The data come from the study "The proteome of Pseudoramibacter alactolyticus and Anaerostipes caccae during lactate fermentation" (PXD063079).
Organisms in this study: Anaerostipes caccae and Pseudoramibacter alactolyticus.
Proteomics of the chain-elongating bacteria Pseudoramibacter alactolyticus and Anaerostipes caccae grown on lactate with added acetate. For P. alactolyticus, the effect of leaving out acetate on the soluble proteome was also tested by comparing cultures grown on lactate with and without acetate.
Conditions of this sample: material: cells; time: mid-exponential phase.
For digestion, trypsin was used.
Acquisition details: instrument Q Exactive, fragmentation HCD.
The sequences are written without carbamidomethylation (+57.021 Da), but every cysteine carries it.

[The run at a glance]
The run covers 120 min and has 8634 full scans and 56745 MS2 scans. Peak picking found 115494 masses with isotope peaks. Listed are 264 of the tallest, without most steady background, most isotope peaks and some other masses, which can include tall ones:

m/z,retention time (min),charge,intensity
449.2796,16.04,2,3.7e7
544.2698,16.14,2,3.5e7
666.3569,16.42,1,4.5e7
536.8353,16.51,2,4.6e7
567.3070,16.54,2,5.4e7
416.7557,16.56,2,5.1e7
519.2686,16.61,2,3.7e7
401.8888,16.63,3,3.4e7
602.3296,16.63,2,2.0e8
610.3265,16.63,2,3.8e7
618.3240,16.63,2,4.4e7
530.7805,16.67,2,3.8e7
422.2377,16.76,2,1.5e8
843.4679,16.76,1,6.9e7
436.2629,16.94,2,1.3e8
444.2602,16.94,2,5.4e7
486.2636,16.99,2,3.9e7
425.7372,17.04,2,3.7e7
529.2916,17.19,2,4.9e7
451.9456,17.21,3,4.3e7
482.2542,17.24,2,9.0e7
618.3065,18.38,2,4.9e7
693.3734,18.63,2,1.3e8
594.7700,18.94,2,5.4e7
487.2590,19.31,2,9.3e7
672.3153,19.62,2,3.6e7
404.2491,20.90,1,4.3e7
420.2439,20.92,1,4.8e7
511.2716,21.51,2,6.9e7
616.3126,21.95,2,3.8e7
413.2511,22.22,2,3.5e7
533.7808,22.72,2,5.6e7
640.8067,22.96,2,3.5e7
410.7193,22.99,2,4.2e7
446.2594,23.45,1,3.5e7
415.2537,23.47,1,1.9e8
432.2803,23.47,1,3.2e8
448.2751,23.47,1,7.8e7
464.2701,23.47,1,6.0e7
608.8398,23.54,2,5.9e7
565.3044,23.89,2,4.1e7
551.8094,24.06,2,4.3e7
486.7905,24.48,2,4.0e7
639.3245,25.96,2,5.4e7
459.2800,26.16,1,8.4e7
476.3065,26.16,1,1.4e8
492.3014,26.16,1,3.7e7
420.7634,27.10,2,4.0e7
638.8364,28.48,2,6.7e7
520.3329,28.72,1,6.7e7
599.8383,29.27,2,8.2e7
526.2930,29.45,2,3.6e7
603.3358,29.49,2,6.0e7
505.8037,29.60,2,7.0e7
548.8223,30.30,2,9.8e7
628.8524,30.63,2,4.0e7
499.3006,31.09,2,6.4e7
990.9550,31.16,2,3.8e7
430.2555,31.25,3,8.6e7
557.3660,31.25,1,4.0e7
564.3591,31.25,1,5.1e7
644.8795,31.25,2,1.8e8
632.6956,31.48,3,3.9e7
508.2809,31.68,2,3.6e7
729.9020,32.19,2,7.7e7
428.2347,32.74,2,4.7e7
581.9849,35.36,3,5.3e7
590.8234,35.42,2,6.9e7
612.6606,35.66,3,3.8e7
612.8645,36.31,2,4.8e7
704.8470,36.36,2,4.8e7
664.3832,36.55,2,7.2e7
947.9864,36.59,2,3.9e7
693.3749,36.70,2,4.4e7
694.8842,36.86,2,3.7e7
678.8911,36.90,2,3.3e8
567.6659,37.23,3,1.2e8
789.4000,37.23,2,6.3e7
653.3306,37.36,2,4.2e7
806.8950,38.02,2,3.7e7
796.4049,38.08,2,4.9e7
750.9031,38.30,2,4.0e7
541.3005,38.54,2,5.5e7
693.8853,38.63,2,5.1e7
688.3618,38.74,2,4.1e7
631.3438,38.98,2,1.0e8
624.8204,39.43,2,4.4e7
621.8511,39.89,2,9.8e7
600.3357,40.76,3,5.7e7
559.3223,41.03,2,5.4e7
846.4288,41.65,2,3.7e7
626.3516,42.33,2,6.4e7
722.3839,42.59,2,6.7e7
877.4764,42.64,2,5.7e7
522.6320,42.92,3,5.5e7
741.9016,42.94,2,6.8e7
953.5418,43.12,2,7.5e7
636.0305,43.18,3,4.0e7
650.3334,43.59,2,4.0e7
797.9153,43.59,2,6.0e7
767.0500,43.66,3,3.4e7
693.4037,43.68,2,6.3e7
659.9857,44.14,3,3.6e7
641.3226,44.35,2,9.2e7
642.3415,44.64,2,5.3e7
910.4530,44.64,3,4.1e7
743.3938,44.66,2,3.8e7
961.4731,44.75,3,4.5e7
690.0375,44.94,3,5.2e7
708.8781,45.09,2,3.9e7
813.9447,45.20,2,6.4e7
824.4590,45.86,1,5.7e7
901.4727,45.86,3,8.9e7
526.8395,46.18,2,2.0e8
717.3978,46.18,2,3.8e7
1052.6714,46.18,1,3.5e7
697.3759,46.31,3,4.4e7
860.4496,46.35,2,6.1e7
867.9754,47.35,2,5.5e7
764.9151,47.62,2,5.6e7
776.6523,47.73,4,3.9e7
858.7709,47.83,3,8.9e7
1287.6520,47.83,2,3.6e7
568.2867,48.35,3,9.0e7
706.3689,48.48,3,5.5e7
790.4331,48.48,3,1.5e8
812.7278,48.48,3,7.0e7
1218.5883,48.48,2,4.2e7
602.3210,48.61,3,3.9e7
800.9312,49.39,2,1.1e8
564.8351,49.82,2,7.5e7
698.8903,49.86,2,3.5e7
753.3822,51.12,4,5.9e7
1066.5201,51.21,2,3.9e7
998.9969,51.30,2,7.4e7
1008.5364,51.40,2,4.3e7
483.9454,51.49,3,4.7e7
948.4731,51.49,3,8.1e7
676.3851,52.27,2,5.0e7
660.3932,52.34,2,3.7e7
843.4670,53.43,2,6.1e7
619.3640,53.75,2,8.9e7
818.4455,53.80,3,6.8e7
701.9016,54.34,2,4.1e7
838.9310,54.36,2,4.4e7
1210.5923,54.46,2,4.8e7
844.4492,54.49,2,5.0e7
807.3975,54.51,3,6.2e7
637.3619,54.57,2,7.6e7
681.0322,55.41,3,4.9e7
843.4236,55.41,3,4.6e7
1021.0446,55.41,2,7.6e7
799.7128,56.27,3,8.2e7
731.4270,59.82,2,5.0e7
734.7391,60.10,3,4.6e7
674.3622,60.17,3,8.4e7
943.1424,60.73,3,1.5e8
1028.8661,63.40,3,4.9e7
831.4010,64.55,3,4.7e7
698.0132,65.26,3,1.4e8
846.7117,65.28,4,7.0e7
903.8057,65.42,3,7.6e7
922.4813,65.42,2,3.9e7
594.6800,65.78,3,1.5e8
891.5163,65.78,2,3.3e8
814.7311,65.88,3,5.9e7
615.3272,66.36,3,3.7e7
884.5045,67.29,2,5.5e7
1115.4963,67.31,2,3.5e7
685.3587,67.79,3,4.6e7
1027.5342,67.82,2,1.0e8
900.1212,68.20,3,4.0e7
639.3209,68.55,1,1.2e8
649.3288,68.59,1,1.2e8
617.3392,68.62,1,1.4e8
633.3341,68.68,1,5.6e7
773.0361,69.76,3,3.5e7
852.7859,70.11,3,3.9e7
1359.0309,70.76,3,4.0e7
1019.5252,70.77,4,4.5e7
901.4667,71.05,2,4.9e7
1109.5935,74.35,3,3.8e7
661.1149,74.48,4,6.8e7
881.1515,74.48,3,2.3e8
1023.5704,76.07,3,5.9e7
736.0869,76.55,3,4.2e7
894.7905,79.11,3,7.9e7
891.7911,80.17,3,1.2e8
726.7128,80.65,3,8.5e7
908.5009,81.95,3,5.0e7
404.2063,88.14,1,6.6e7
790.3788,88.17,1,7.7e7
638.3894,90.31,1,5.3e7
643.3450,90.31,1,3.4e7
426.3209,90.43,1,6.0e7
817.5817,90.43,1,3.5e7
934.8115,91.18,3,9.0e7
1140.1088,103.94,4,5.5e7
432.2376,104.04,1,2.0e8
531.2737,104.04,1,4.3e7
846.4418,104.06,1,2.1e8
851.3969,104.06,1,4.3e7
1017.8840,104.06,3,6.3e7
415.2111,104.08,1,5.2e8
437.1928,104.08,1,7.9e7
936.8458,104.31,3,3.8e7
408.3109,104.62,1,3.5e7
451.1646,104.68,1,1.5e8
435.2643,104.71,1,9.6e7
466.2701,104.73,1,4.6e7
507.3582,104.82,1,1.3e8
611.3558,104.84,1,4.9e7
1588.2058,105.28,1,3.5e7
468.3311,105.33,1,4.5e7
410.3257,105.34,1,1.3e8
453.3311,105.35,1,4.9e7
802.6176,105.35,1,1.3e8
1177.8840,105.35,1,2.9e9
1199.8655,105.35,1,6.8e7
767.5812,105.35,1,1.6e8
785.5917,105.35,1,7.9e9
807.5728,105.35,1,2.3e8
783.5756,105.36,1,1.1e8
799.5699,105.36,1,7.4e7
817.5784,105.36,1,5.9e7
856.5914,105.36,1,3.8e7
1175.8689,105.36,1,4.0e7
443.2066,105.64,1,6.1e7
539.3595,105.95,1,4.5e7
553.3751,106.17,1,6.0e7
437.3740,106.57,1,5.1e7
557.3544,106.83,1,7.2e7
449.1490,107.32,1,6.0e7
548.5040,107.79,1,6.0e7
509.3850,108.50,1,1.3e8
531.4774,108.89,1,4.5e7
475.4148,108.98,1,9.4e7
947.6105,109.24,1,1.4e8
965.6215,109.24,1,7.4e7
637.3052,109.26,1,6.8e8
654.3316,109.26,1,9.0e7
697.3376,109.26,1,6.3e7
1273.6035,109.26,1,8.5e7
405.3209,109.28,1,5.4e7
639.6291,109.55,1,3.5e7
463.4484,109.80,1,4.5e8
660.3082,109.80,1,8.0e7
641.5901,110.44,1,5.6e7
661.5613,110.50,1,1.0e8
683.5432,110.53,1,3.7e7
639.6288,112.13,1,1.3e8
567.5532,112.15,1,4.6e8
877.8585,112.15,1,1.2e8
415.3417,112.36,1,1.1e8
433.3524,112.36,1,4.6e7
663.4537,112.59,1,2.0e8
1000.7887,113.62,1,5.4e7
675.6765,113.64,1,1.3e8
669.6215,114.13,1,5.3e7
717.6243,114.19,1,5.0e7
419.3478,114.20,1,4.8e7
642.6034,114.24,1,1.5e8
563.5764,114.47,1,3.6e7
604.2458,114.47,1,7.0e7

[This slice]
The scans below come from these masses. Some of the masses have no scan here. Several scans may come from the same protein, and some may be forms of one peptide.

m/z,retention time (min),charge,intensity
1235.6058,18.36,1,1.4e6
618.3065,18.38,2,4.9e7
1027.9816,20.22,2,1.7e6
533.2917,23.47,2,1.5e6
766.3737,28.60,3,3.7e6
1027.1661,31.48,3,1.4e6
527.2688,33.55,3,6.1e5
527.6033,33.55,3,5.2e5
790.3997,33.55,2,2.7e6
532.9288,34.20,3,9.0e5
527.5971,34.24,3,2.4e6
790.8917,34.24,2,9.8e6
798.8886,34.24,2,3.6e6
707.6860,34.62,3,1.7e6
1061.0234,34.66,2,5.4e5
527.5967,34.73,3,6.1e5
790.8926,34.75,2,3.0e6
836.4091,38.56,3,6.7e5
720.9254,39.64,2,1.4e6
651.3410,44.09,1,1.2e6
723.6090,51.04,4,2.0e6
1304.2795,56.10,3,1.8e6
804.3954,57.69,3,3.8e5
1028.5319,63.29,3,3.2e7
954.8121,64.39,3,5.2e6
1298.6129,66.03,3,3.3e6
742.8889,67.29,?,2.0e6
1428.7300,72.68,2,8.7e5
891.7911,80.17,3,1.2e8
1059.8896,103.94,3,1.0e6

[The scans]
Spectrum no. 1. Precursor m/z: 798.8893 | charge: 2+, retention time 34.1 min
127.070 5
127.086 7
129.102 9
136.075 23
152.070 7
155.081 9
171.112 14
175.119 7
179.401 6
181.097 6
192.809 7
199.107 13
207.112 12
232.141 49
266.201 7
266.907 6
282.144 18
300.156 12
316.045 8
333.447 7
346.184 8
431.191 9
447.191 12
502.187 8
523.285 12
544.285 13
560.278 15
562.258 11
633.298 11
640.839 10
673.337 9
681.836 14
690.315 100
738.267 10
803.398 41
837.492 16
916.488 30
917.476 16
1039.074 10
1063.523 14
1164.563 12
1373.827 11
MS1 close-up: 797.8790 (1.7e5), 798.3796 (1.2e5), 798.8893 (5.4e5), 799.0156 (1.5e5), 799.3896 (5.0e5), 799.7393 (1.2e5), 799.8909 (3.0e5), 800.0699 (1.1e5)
Interpreted peaks: 690.315 (y7), 232.141 (y2), 803.398 (y8), 916.488 (y9), 136.075 (Y immonium), 282.144 (int(PTT-H2O)), 560.278 (int(PTTM[+15.9949]L)), 171.112 (int(IG)), 1063.523 (y10), 681.836 (y13^2), 199.107 (int(PT)), 207.112 (a2), 1164.563 (y11), 447.191 (int(PTTM[+15.9949])), 300.156 (int(PTT)), 633.298 (y6), 562.258 (y5), 175.119 (y1), 181.097 (int(PT-H2O))
What it could be:
#1 YAPTTM[+15.9949]LIGATNN[+0.9840]GR | 0.90
#2 YAPTTM[+15.9949]LIGATN[+0.9840]NGR | 0.10
The site of the modification is ambiguous.
From: Electron transfer flavoprotein FAD-binding domain protein (etfA, E6MI07)

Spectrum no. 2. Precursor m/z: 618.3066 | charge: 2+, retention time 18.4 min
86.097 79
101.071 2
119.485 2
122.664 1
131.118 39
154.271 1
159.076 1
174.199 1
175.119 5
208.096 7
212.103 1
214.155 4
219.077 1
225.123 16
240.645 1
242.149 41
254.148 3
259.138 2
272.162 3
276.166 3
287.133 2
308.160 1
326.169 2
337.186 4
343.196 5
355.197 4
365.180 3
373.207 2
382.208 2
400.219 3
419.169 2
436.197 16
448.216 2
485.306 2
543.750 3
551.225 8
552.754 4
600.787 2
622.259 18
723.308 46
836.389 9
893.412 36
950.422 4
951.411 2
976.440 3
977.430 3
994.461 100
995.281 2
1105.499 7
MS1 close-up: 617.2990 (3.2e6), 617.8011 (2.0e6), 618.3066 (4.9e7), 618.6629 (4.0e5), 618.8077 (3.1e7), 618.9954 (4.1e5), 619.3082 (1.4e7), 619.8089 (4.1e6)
Interpreted peaks: 994.461 (y9), 86.097 (L/I immonium), 723.308 (y6), 242.149 (b2), 893.412 (y8), 622.259 (y5), 436.197 (y3), 225.123 (b2-NH3), 836.389 (y7), 551.225 (y4), 1105.499 (y10-NH3), 175.119 (y1), 343.196 (b3), 552.754 (y10-H2O^2), 214.155 (a2), 977.430 (y9-NH3), 272.162 (int(TGL)), 400.219 (b4), 276.166 (y2), 254.148 (int(TGL-H2O)), 382.208 (b4-H2O), 101.071 (Q immonium), 326.169 (b3-NH3), 259.138 (y2-NH3), 287.133 (int(QTG)), 373.207 (int(TGLT)), 419.169 (y3-NH3), 159.076 (int(TG))
What it could be:
#1 LQTGLTADCTR | 0.99
From: Electron transfer flavoprotein FAD-binding domain protein (etfA, E6MI07)

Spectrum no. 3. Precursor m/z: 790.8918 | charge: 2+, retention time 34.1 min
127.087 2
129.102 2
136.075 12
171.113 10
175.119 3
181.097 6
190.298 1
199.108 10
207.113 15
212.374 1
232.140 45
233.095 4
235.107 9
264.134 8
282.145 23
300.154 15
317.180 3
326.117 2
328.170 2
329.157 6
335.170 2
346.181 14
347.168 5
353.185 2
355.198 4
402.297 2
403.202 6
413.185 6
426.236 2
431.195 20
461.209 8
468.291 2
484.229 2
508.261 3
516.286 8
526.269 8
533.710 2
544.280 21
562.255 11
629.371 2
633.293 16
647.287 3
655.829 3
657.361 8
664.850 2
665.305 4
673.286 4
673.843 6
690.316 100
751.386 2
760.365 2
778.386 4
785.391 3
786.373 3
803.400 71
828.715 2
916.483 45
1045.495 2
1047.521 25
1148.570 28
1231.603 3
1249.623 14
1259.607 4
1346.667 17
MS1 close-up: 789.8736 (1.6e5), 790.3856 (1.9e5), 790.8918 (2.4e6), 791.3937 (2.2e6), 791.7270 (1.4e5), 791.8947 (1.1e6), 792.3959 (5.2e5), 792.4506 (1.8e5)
Compared with scan 1, this peptide measures about 16.00 Da lighter. The peaks in common include scan 1's y1, y2, y5, y6, y7, y8 and y9. Moved by the same mass, divided by the ion's charge: that scan's y10 to 1047.521, y11 to 1148.570, y13^2 to 673.843.
Interpreted peaks: 690.316 (y7), 803.400 (y8), 916.483 (y9), 232.140 (y2), 1148.570 (y11), 1047.521 (y10), 282.145 (int(PTT-H2O)), 544.280 (int(PTTML)), 431.195 (int(PTTM)), 1346.667 (y13), 633.293 (y6), 300.154 (int(PTT)), 207.113 (a2), 346.181 (int(TML)), 1249.623 (y12), 136.075 (Y immonium), 562.255 (y5), 199.108 (int(PT)), 171.113 (int(IG)), 235.107 (b2), 657.361 (int(PTTMLI)), 461.209 (y4), 673.843 (y13^2), 181.097 (int(PT-H2O)), 329.157 (y3-H2O), 347.168 (y3), 778.386 (b7), 233.095 (int(TM)), 673.286 (y7-NH3), 175.119 (y1), 786.373 (y8-NH3), 647.287 (b6-H2O), 785.391 (y8-H2O), 1231.603 (y12-H2O), 760.365 (b7-H2O), 328.170 (int(TML-H2O))
What it could be:
#1 YAPTTMLIGATNN[+0.9840]GR | 0.85
#2 YAPTTMLIGATN[+0.9840]NGR | 0.15
The site of the modification is ambiguous.
From: Electron transfer flavoprotein FAD-binding domain protein (etfA, E6MI07)

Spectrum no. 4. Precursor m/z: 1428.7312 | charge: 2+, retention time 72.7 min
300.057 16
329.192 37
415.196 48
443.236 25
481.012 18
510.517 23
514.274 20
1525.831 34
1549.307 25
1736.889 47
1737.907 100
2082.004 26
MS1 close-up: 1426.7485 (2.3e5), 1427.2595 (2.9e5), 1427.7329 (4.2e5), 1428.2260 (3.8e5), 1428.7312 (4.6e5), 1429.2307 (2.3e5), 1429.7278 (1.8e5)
Interpreted peaks: 1737.907 (y17 M+1), 415.196 (b3), 1736.889 (y17), 329.192 (y3), 443.236 (y4)
What it could be:
#1 DLWVFIETNPDGSAQNVGLELLNPGR as its M+2 isotope | 0.50
#2 DLWVFIETN[+0.9840]PDGSAQNVGLELLNPGR as its M+1 isotope | 0.10
Either deamidation, or the instrument picked a heavier isotope.
From: Electron transfer flavoprotein FAD-binding domain protein (etfA, E6MI07), if the peptide is right

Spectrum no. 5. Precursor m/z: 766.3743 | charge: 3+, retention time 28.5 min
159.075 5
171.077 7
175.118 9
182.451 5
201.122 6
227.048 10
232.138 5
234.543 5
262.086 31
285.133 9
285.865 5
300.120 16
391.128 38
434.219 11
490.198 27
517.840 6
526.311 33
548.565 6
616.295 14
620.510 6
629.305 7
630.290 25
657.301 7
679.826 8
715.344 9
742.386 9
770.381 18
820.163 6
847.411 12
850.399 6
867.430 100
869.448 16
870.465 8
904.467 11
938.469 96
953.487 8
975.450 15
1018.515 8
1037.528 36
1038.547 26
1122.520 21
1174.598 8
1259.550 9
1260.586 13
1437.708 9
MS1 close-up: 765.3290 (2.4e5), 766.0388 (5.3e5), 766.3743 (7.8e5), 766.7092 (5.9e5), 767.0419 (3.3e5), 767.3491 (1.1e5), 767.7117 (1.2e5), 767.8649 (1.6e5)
Interpreted peaks: 867.430 (y7), 938.469 (y8), 391.128 (b3), 1037.528 (y9), 526.311 (y4), 262.086 (b2), 490.198 (b4), 630.290 (b10^2), 1122.520 (b9), 770.381 (y6), 975.450 (b8), 847.411 (y14^2), 434.219 (y7^2), 285.133 (int(FH)), 715.344 (b12^2), 175.118 (y1), 953.487 (y16^2), 1174.598 (y10), 679.826 (b11^2), 850.399 (y7-NH3)
What it could be:
#1 TCEVIKEDFHVAPEDIHTR as its M+1 isotope | 0.99
From: Electron transfer flavoprotein FAD-binding domain protein (etfA, E6MI07)

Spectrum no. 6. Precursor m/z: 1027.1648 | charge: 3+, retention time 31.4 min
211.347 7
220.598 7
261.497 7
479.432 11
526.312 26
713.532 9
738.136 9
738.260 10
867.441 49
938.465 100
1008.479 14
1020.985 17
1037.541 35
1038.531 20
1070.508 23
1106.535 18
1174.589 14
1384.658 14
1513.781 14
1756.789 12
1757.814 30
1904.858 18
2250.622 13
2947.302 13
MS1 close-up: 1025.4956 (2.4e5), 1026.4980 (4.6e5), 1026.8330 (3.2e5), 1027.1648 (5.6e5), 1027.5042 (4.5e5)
Interpreted peaks: 938.465 (y8), 867.441 (y7), 1037.541 (y9), 526.312 (y4), 1070.508 (b19^2), 1020.985 (b18^2), 1174.589 (y10), 1384.658 (b13), 1756.789 (b16)
What it could be:
#1 AAAPEEGRTCEVIKEDFHVAPEDIHTR as its M+2 isotope | 0.90
From: Electron transfer flavoprotein FAD-binding domain protein (etfA, E6MI07)

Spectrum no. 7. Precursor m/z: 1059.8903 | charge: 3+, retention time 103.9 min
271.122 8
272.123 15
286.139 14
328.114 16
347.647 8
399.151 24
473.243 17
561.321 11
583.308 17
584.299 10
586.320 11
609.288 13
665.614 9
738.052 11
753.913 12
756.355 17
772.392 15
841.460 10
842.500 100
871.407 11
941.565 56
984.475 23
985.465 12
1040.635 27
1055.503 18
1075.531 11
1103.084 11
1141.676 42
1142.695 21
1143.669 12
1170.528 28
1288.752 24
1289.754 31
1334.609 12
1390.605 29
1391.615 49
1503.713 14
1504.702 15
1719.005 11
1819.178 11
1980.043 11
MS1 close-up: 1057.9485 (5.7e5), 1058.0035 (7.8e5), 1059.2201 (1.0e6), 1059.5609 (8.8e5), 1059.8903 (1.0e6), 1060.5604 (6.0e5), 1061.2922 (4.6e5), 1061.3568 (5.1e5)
Interpreted peaks: 842.500 (y8), 941.565 (y9), 1391.615 (b13 M+1), 1141.676 (y11), 1289.754 (y12 M+1), 1390.605 (b13), 1170.528 (b11), 1040.635 (y10), 1288.752 (y12), 399.151 (b4), 984.475 (b9), 1055.503 (b10), 756.355 (b7), 583.308 (int(PALTEA)), 328.114 (b3), 272.123 (int(VGD)), 1503.713 (b14), 286.139 (int(GDL)), 609.288 (b6), 586.320 (int(PIFDI)), 561.321 (y5)
What it could be:
#1 DPDAPIFDIADYGIVGDLFTVVPALTEAIK as its M+2 isotope | 0.98
From: Electron transfer flavoprotein FAD-binding domain protein (etfA, E6MI07)

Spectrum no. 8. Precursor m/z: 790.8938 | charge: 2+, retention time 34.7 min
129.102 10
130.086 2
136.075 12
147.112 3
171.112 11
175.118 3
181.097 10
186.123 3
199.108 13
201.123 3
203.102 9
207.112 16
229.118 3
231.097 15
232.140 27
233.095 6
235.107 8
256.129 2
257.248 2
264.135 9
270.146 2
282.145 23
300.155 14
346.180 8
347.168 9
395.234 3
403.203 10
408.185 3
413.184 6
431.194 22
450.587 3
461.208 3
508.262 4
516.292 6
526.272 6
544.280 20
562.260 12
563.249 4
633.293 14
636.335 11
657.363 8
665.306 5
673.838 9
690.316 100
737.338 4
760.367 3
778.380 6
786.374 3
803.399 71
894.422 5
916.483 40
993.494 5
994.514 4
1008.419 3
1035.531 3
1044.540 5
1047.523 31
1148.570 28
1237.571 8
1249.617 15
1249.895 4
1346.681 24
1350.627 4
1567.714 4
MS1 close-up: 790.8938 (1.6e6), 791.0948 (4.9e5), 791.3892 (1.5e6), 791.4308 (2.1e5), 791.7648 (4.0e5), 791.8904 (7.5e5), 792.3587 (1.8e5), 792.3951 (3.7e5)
Same precursor as scan 3. Shared peaks include scan 3's y7, y8, y9, y10, y11, y12, y13 and y13^2.
Interpreted peaks: 690.316 (y7), 803.399 (y8), 916.483 (y9), 1047.523 (y10), 1148.570 (y11), 232.140 (y2), 1346.681 (y13), 282.145 (int(PTT-H2O)), 431.194 (int(PTTM)), 544.280 (int(PTTML)), 207.112 (a2), 1249.617 (y12), 633.293 (y6), 300.155 (int(PTT)), 199.108 (int(PT)), 136.075 (Y immonium), 562.260 (y5), 171.112 (int(IG)), 181.097 (int(PT-H2O)), 347.168 (y3), 673.838 (y13^2), 203.102 (int(TT)), 657.363 (int(PTTMLI)), 346.180 (int(TML)), 235.107 (b2), 778.380 (b7), 233.095 (int(TM)), 461.208 (y4), 786.374 (y8-NH3), 760.367 (b7-H2O), 175.118 (y1), 270.146 (int(APT))
What it could be:
#1 YAPTTMLIGATNN[+0.9840]GR | 0.95
From: Electron transfer flavoprotein FAD-binding domain protein (etfA, E6MI07)

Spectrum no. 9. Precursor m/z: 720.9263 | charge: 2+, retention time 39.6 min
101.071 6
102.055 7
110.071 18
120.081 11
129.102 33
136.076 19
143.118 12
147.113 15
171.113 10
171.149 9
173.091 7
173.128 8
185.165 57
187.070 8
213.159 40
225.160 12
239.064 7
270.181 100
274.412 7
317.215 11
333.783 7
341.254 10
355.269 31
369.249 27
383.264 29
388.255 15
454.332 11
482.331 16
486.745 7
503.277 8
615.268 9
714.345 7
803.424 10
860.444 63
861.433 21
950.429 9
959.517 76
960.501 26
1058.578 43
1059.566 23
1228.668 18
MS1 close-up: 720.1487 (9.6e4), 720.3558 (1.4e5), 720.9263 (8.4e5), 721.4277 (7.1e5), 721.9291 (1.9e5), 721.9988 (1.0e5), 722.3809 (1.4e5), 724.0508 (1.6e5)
Interpreted peaks: 270.181 (b3), 959.517 (y10), 860.444 (y9), 185.165 (a2), 1058.578 (y11), 213.159 (b2), 129.102 (y1-H2O), 355.269 (a4), 383.264 (b4), 369.249 (int(VGLV)), 1228.668 (y13), 482.331 (b5), 147.113 (y1), 388.255 (y4), 143.118 (int(GL-CO)), 317.215 (y3), 803.424 (y8), 171.113 (int(GL)), 503.277 (y5), 187.070 (int(DA))
What it could be:
#1 LVGLVVGSNVDAAVK | 0.99
From: Electron transfer flavoprotein FAD-binding domain protein (etfA, E6MI07)

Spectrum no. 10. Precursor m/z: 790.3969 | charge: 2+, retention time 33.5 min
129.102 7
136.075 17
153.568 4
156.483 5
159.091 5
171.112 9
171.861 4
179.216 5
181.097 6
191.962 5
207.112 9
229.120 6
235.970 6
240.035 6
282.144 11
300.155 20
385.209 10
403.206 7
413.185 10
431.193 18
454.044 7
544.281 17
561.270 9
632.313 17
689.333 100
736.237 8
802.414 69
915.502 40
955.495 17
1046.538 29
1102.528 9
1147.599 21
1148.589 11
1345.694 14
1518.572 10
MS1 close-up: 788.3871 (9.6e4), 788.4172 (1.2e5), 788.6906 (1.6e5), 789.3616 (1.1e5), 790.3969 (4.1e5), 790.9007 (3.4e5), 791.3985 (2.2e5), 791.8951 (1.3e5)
Relative to scan 3, the neutral mass is about 0.99 Da lighter. Shifted by that mass: that scan's y5 to 561.270, y6 to 632.313, y7 to 689.333, y8 to 802.414, y9 to 915.502.
Interpreted peaks: 689.333 (y7), 802.414 (y8), 915.502 (y9), 1046.538 (y10), 1147.599 (y11), 300.155 (int(PTT)), 632.313 (y6), 136.075 (Y immonium), 544.281 (int(PTTML)), 1345.694 (y13), 282.144 (int(PTT-H2O)), 207.112 (a2), 171.112 (int(IG)), 561.270 (y5)
What it could be:
#1 YAPTTMLIGATNNGR | 0.99
From: Electron transfer flavoprotein FAD-binding domain protein (etfA, E6MI07)

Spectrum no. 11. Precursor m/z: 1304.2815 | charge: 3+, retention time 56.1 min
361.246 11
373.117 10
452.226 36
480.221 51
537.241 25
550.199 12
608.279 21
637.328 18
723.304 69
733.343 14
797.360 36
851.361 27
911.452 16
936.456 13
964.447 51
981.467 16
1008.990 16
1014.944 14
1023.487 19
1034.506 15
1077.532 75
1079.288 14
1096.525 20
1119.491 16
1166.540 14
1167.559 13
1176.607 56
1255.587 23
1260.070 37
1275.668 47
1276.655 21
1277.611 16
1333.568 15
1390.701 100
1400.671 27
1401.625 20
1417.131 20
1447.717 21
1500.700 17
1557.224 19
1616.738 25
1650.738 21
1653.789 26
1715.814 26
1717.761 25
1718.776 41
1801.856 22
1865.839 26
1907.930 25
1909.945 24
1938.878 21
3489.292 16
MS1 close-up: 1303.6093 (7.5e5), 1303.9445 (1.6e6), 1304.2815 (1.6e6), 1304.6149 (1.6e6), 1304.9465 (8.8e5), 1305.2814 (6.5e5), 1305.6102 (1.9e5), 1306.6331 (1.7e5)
Interpreted peaks: 1390.701 (b14), 1077.532 (b11), 723.304 (b8), 1176.607 (b12), 964.447 (b10), 480.221 (b5), 1275.668 (b13), 1718.776 (y15 M+1), 1260.070 (y22^2), 797.360 (y6), 452.226 (a5), 851.361 (b9), 1400.671 (y12), 1653.789 (y15-CH4SO), 1717.761 (y15), 1907.930 (b19), 537.241 (b6), 1616.738 (y14), 1447.717 (b15), 608.279 (b7), 1096.525 (b21^2), 637.328 (y5), 981.467 (y8), 1166.540 (y10), 936.456 (a10), 550.199 (int(ICEM[+15.9949])), 361.246 (y3)
What it could be:
#1 AAAEHGADQLIVVDGPEYAHFTTDAYANAICEM[+15.9949]LTK as its M+2 isotope | 0.50
#2 AAAEHGADQLIVVDGPEYAHFTTDAYAN[+0.9840]AICEM[+15.9949]LTK as its M+1 isotope | 0.50
Either deamidation, or the instrument picked a heavier isotope.
From: Electron transfer flavoprotein FAD-binding domain protein (etfA, E6MI07)

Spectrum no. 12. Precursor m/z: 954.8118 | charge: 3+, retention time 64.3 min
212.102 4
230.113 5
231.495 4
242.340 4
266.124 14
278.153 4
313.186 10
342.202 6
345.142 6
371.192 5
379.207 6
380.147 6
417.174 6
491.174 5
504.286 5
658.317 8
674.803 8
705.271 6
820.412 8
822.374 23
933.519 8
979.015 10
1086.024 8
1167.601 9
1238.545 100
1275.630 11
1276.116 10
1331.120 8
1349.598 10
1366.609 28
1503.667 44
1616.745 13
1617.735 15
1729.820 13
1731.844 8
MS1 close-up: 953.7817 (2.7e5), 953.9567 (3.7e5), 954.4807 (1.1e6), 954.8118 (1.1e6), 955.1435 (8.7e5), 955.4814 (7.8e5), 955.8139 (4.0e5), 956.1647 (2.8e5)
Interpreted peaks: 1238.545 (y10), 1503.667 (y12), 1366.609 (y11), 822.374 (y6), 1617.735 (y13 M+1), 266.124 (int(HQ)), 1616.745 (y13), 1729.820 (y14), 1349.598 (y11-NH3), 313.186 (b3), 674.803 (y11-H2O^2), 345.142 (int(QTD)), 417.174 (int(PFGD)), 342.202 (int(DLL)), 379.207 (int(IHQ)), 380.147 (int(TDY)), 230.113 (int(QT)), 212.102 (int(QT-H2O))
What it could be:
#1 ALQTDYVDLLLIHQPFGDYYGTYR as its M+1 isotope | 0.90
From: Oxidoreductase, aldo/keto reductase family protein (HMP0721_2384, E6MK48)

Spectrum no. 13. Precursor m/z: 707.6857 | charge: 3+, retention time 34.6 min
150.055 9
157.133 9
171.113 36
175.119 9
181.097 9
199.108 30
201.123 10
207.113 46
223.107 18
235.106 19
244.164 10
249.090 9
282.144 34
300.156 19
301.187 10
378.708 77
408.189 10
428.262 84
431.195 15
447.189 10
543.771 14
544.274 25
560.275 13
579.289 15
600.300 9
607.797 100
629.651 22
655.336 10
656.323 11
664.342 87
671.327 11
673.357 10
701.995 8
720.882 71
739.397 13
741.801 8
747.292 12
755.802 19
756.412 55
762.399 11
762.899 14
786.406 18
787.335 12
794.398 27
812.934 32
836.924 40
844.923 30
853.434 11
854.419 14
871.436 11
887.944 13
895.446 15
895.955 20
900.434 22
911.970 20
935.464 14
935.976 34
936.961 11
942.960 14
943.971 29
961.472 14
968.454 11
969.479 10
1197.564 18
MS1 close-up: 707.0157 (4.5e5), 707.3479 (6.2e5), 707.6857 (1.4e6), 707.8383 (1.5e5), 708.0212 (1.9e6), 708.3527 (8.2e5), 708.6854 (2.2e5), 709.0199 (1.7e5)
Against scan 1, this peptide measures about 524.27 Da heavier. The peaks in common include scan 1's y1. Shifted by that mass, divided by the ion's charge: that scan's y2 to 756.412 (y7 here), y13^2 to 943.971 (y18^2 here).
Interpreted peaks: 607.797 (y12^2), 664.342 (y13^2), 428.262 (y4), 378.708 (y7^2), 720.882 (y14^2), 756.412 (y7), 207.113 (a2), 171.113 (int(IG)), 282.144 (int(PTT-H2O)), 199.108 (int(PT)), 844.923 (y16^2), 943.971 (y18^2), 794.398 (y15^2), 629.651 (y18^3), 895.955 (y17^2 M+1), 911.970 (y18-CH4SO^2), 300.156 (int(PTT)), 235.106 (b2), 1197.564 (y12-NH3), 579.289 (y11^2), 895.446 (y17^2), 854.419 (y8-NH3), 762.899 (y15-CH4SO^2 M+1), 543.771 (y10^2), 935.464 (y18-NH3^2), 560.275 (int(PTTM[+15.9949]L)), 871.436 (y8), 968.454 (y9-NH3), 762.399 (y15-CH4SO^2), 853.434 (y8-H2O), 447.189 (int(PTTM[+15.9949])), 673.357 (int(PTTM[+15.9949]LI)), 655.336 (y13-H2O^2), 249.090 (int(TM[+15.9949])), 181.097 (int(PT-H2O)), 175.119 (y1)
What it could be:
#1 YAPTTM[+15.9949]LIGATNN[+0.9840]GRDVGPR | 0.98
From: Electron transfer flavoprotein FAD-binding domain protein (etfA, E6MI07)

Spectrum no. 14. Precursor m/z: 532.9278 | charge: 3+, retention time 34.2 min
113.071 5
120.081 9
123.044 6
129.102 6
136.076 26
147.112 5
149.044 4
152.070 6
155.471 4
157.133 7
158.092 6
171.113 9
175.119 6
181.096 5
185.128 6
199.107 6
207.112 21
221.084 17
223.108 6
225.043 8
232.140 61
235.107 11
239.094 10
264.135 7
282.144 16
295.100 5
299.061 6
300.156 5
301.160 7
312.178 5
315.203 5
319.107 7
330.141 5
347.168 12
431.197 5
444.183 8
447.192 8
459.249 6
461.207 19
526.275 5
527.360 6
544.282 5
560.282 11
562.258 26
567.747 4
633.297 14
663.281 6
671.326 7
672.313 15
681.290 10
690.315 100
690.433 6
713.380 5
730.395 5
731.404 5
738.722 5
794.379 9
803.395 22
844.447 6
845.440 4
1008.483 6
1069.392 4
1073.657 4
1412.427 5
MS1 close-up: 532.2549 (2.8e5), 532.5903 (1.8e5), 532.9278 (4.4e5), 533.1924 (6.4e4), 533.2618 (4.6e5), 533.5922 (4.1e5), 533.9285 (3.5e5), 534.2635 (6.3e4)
The same neutral mass as scan 1, at another charge and at about the same time. Recurring here: scan 1's y1, y2, y5, y6, y7 and y8.
Interpreted peaks: 690.315 (y7), 232.140 (y2), 562.258 (y5), 136.076 (Y immonium), 803.395 (y8), 207.112 (a2), 461.207 (y4), 282.144 (int(PTT-H2O)), 633.297 (y6), 347.168 (y3), 235.107 (b2), 681.290 (b6), 794.379 (b7), 171.113 (int(IG)), 444.183 (y4-NH3), 447.192 (int(PTTM[+15.9949])), 663.281 (b6-H2O), 175.119 (y1), 158.092 (y1-NH3), 199.107 (int(PT)), 181.096 (int(PT-H2O)), 300.156 (int(PTT)), 330.141 (y3-NH3)
What it could be:
#1 YAPTTM[+15.9949]LIGATNN[+0.9840]GR | 0.90
#2 YAP[+15.9949]TTMLIGATNN[+0.9840]GR | 0.05
The site of the modification is ambiguous.
From: Electron transfer flavoprotein FAD-binding domain protein (etfA, E6MI07)

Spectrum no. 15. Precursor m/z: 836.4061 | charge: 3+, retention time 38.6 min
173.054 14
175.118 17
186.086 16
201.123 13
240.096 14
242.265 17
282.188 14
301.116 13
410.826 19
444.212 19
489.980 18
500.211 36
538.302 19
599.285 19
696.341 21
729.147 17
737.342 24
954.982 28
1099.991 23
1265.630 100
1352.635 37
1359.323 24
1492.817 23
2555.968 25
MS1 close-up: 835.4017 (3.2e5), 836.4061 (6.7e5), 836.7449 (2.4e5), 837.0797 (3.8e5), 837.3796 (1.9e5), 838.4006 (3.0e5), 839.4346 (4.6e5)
Interpreted peaks: 1265.630 (y13), 1352.635 (y14), 500.211 (b5), 954.982 (y20^2), 599.285 (b6), 175.118 (y1), 173.054 (b2), 301.116 (b3), 201.123 (int(IS))
What it could be:
#1 DGQQAVISAGDLSPAETAAHGLDAGR | 0.90
From: Uncharacterized protein (HMP0721_0201, E6MDW8)

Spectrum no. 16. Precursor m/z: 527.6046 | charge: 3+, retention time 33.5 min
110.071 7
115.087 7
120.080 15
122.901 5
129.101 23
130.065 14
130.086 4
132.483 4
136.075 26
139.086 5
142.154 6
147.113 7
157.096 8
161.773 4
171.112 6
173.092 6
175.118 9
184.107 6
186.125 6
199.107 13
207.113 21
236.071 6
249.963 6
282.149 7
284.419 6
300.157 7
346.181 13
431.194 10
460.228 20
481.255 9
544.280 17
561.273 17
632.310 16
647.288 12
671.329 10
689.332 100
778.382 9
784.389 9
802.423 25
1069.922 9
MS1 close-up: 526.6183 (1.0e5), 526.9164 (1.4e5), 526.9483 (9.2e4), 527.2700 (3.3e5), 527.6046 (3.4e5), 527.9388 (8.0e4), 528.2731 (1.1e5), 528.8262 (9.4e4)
Interpreted peaks: 689.332 (y7), 136.075 (Y immonium), 802.423 (y8), 207.113 (a2), 460.228 (y4), 544.280 (int(PTTML)), 561.273 (y5), 632.310 (y6), 199.107 (int(PT)), 346.181 (y3), 647.288 (b6-H2O), 431.194 (int(PTTM)), 671.329 (y7-H2O), 778.382 (b7), 175.118 (y1), 300.157 (int(PTT)), 171.112 (int(IG)), 173.092 (int(AT))
What it could be:
#1 YAPTTMLIGATNNGR as its M+1 isotope | 0.99
From: Electron transfer flavoprotein FAD-binding domain protein (etfA, E6MI07)

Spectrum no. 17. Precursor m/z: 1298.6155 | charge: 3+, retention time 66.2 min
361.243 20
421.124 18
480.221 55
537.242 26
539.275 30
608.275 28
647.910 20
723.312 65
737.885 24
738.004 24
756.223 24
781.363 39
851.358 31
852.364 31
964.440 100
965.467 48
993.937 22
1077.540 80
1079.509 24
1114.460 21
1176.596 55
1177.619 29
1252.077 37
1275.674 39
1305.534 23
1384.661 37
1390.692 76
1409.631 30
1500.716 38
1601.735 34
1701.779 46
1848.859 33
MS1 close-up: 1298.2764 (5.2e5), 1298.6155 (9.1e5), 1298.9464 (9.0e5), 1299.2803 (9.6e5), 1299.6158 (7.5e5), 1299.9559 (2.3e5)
Interpreted peaks: 964.440 (b10), 1077.540 (b11), 1390.692 (b14), 723.312 (b8), 1176.596 (b12), 480.221 (b5), 965.467 (y8), 1701.779 (y15), 781.363 (y6), 1275.674 (b13), 1252.077 (y22^2), 1384.661 (y12), 1848.859 (y16), 852.364 (b9 M+1), 851.358 (b9), 539.275 (b11^2), 608.275 (b7), 537.242 (b6), 1079.509 (y9), 361.243 (y3), 421.124 (int(CEM))
What it could be:
#1 AAAEHGADQLIVVDGPEYAHFTTDAYANAICEMLTK as its M+1 isotope | 0.90
From: Electron transfer flavoprotein FAD-binding domain protein (etfA, E6MI07)

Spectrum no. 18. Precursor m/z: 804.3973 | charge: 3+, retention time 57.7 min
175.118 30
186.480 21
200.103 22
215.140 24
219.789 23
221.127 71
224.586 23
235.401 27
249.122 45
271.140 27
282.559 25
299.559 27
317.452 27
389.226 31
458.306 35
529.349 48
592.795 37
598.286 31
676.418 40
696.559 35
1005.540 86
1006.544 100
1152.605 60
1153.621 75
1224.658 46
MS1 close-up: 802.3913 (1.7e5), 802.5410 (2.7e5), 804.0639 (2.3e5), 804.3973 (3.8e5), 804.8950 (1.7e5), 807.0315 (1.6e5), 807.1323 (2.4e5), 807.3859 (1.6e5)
Interpreted peaks: 1006.544 (y10 M+1), 1005.540 (y10), 221.127 (a2), 1152.605 (y11), 529.349 (y5), 249.122 (b2), 676.418 (y6), 458.306 (y4), 175.118 (y1), 200.103 (int(QA))
What it could be:
#1 TFYAAAFGDGGQAFGGNTFAVALR as its M+2 isotope | 0.90
From: Uncharacterized protein (HMP0721_0201, E6MDW8)

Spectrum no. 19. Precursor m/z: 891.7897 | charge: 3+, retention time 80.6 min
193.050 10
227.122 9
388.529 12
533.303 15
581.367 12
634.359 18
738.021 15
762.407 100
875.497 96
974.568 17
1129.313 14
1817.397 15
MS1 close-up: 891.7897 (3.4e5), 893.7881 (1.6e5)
Interpreted peaks: 762.407 (y8), 875.497 (y9), 634.359 (y6), 974.568 (y10), 533.303 (y5), 581.367 (int(PLKEL))
What it could be:
#1 GVGGPEGFEPLKELCEVLGATLGTSR | 0.60
From: Electron transfer flavoprotein FAD-binding domain protein (etfA, E6MI07), if the peptide is right

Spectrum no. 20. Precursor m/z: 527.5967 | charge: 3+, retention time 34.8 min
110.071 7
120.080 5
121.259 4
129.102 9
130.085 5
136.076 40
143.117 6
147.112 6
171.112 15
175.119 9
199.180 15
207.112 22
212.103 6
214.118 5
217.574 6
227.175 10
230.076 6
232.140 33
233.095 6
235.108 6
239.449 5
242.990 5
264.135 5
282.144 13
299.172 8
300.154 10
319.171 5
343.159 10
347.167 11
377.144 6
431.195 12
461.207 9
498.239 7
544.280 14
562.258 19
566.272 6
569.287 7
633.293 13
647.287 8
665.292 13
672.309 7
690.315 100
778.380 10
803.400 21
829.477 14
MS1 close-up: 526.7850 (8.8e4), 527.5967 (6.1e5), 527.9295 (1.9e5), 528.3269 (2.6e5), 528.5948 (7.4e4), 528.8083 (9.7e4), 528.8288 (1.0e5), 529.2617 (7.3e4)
Same neutral mass as scan 3, at another charge. Shared peaks include that scan's y1, y2, y3, y4, y5, y6, y7 and y8.
Interpreted peaks: 690.315 (y7), 136.076 (Y immonium), 232.140 (y2), 207.112 (a2), 803.400 (y8), 562.258 (y5), 199.180 (int(LI-CO)), 171.112 (int(IG)), 544.280 (int(PTTML)), 282.144 (int(PTT-H2O)), 633.293 (y6), 665.292 (b6), 431.195 (int(PTTM)), 347.167 (y3), 227.175 (int(LI)), 300.154 (int(PTT)), 778.380 (b7), 175.119 (y1), 461.207 (y4), 647.287 (b6-H2O), 672.309 (y7-H2O), 233.095 (int(TM)), 235.108 (b2), 143.117 (int(IG-CO)), 230.076 (int(NN[+0.9840])), 566.272 (y11-NH3^2)
What it could be:
#1 YAPTTMLIGATNN[+0.9840]GR | 0.98
From: Electron transfer flavoprotein FAD-binding domain protein (etfA, E6MI07)

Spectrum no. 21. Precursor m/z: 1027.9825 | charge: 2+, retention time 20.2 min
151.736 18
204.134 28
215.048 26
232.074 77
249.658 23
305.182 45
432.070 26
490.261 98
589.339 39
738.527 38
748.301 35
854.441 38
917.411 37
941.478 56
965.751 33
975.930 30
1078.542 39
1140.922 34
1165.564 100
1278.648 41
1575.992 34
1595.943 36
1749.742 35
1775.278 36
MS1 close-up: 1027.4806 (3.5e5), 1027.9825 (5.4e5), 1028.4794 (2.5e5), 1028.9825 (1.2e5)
Interpreted peaks: 1165.564 (y11), 490.261 (y5), 232.074 (b2), 941.478 (y9), 305.182 (y3), 1278.648 (y12), 1078.542 (y10), 589.339 (y6), 854.441 (y8), 917.411 (b17-NH3^2), 1749.742 (b16), 204.134 (y2)
What it could be:
#1 ACVDSGWISHSHQVGQTGK as its M+1 isotope | 0.99
From: Electron transfer flavoprotein FAD-binding domain protein (etfA, E6MI07)

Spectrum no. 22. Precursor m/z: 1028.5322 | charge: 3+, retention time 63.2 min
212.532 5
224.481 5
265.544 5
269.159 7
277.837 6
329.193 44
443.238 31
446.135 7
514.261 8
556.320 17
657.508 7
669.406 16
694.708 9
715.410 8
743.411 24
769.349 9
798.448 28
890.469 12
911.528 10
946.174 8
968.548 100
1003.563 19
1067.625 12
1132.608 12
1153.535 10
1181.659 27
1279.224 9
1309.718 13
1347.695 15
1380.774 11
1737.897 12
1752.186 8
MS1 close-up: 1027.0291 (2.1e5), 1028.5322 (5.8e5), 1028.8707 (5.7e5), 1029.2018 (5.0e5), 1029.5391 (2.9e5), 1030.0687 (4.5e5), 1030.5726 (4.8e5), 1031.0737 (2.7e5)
Interpreted peaks: 968.548 (y9), 329.193 (y3), 443.238 (y4), 798.448 (y7), 1181.659 (y11), 743.411 (b6), 1003.563 (b8), 556.320 (y5), 669.406 (y6), 1347.695 (b11), 1309.718 (y12), 890.469 (b7), 1067.625 (y10), 1132.608 (b9), 1380.774 (y13), 911.528 (y8), 715.410 (a6)
What it could be:
#1 TKDLWVFIETNPDGSAQNVGLELLNPGR | 0.99
From: Electron transfer flavoprotein FAD-binding domain protein (etfA, E6MI07)

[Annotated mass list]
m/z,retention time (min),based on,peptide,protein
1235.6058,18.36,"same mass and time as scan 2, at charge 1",LQTGLTADCTR,etfA
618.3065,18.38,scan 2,LQTGLTADCTR,etfA
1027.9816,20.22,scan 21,ACVDSGWISHSHQVGQTGK as its M+1 isotope,etfA
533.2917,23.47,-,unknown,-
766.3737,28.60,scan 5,TCEVIKEDFHVAPEDIHTR as its M+1 isotope,etfA
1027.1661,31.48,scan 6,AAAPEEGRTCEVIKEDFHVAPEDIHTR as its M+2 isotope,etfA
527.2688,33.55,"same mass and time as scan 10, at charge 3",YAPTTMLIGATNNGR,etfA
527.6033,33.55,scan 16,YAPTTMLIGATNNGR as its M+1 isotope,etfA
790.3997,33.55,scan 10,YAPTTMLIGATNNGR,etfA
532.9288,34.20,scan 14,YAPTTM[+15.9949]LIGATNN[+0.9840]GR (site uncertain),etfA
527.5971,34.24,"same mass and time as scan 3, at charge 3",YAPTTMLIGATNN[+0.9840]GR (site uncertain),etfA
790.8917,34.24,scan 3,YAPTTMLIGATNN[+0.9840]GR (site uncertain),etfA
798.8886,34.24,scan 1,YAPTTM[+15.9949]LIGATNN[+0.9840]GR (site uncertain),etfA
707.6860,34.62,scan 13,YAPTTM[+15.9949]LIGATNN[+0.9840]GRDVGPR,etfA
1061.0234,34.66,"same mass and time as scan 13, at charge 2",YAPTTM[+15.9949]LIGATNN[+0.9840]GRDVGPR,etfA
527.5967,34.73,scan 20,YAPTTMLIGATNN[+0.9840]GR,etfA
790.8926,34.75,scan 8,YAPTTMLIGATNN[+0.9840]GR,etfA
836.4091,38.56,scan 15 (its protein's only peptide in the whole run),DGQQAVISAGDLSPAETAAHGLDAGR,Uncharacterized protein (E6MDW8) (rests on one peptide)
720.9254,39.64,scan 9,LVGLVVGSNVDAAVK,etfA
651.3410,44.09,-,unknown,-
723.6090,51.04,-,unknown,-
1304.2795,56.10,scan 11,AAAEHGADQLIVVDGPEYAHFTTDAYANAICEM[+15.9949]LTK as its M+2 isotope (uncertain),etfA
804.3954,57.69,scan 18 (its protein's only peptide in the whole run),TFYAAAFGDGGQAFGGNTFAVALR as its M+2 isotope,Uncharacterized protein (E6MDW8) (rests on one peptide)
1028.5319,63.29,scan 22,TKDLWVFIETNPDGSAQNVGLELLNPGR,etfA
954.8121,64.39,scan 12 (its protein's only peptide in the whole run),ALQTDYVDLLLIHQPFGDYYGTYR as its M+1 isotope,"Oxidoreductase, aldo/keto reductase family protein (E6MK48) (rests on one peptide)"
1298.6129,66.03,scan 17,AAAEHGADQLIVVDGPEYAHFTTDAYANAICEMLTK as its M+1 isotope,etfA
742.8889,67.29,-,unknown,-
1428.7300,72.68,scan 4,DLWVFIETNPDGSAQNVGLELLNPGR as its M+2 isotope (uncertain),"etfA, if the peptide is right"
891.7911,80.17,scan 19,GVGGPEGFEPLKELCEVLGATLGTSR (uncertain),"etfA, if the peptide is right"
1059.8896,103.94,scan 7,DPDAPIFDIADYGIVGDLFTVVPALTEAIK as its M+2 isotope,etfA

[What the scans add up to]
- Scans 1, 2, 3, 5, 6, 7, 8, 9, 10, 11, 13, 14, 16, 17, 20, 21 and 22: 10 peptides of Electron transfer flavoprotein FAD-binding domain protein (etfA, E6MI07). These scans cover residues 5-32, 42-112, 117-127, 171-197, 250-268 and 302-331 of its 335 residues. Scans 4 and 19 may belong here too.
- Scans 15 and 18: 2 peptides of Uncharacterized protein (HMP0721_0201, E6MDW8). These scans cover residues 19-44 and 137-160 of its 160 residues.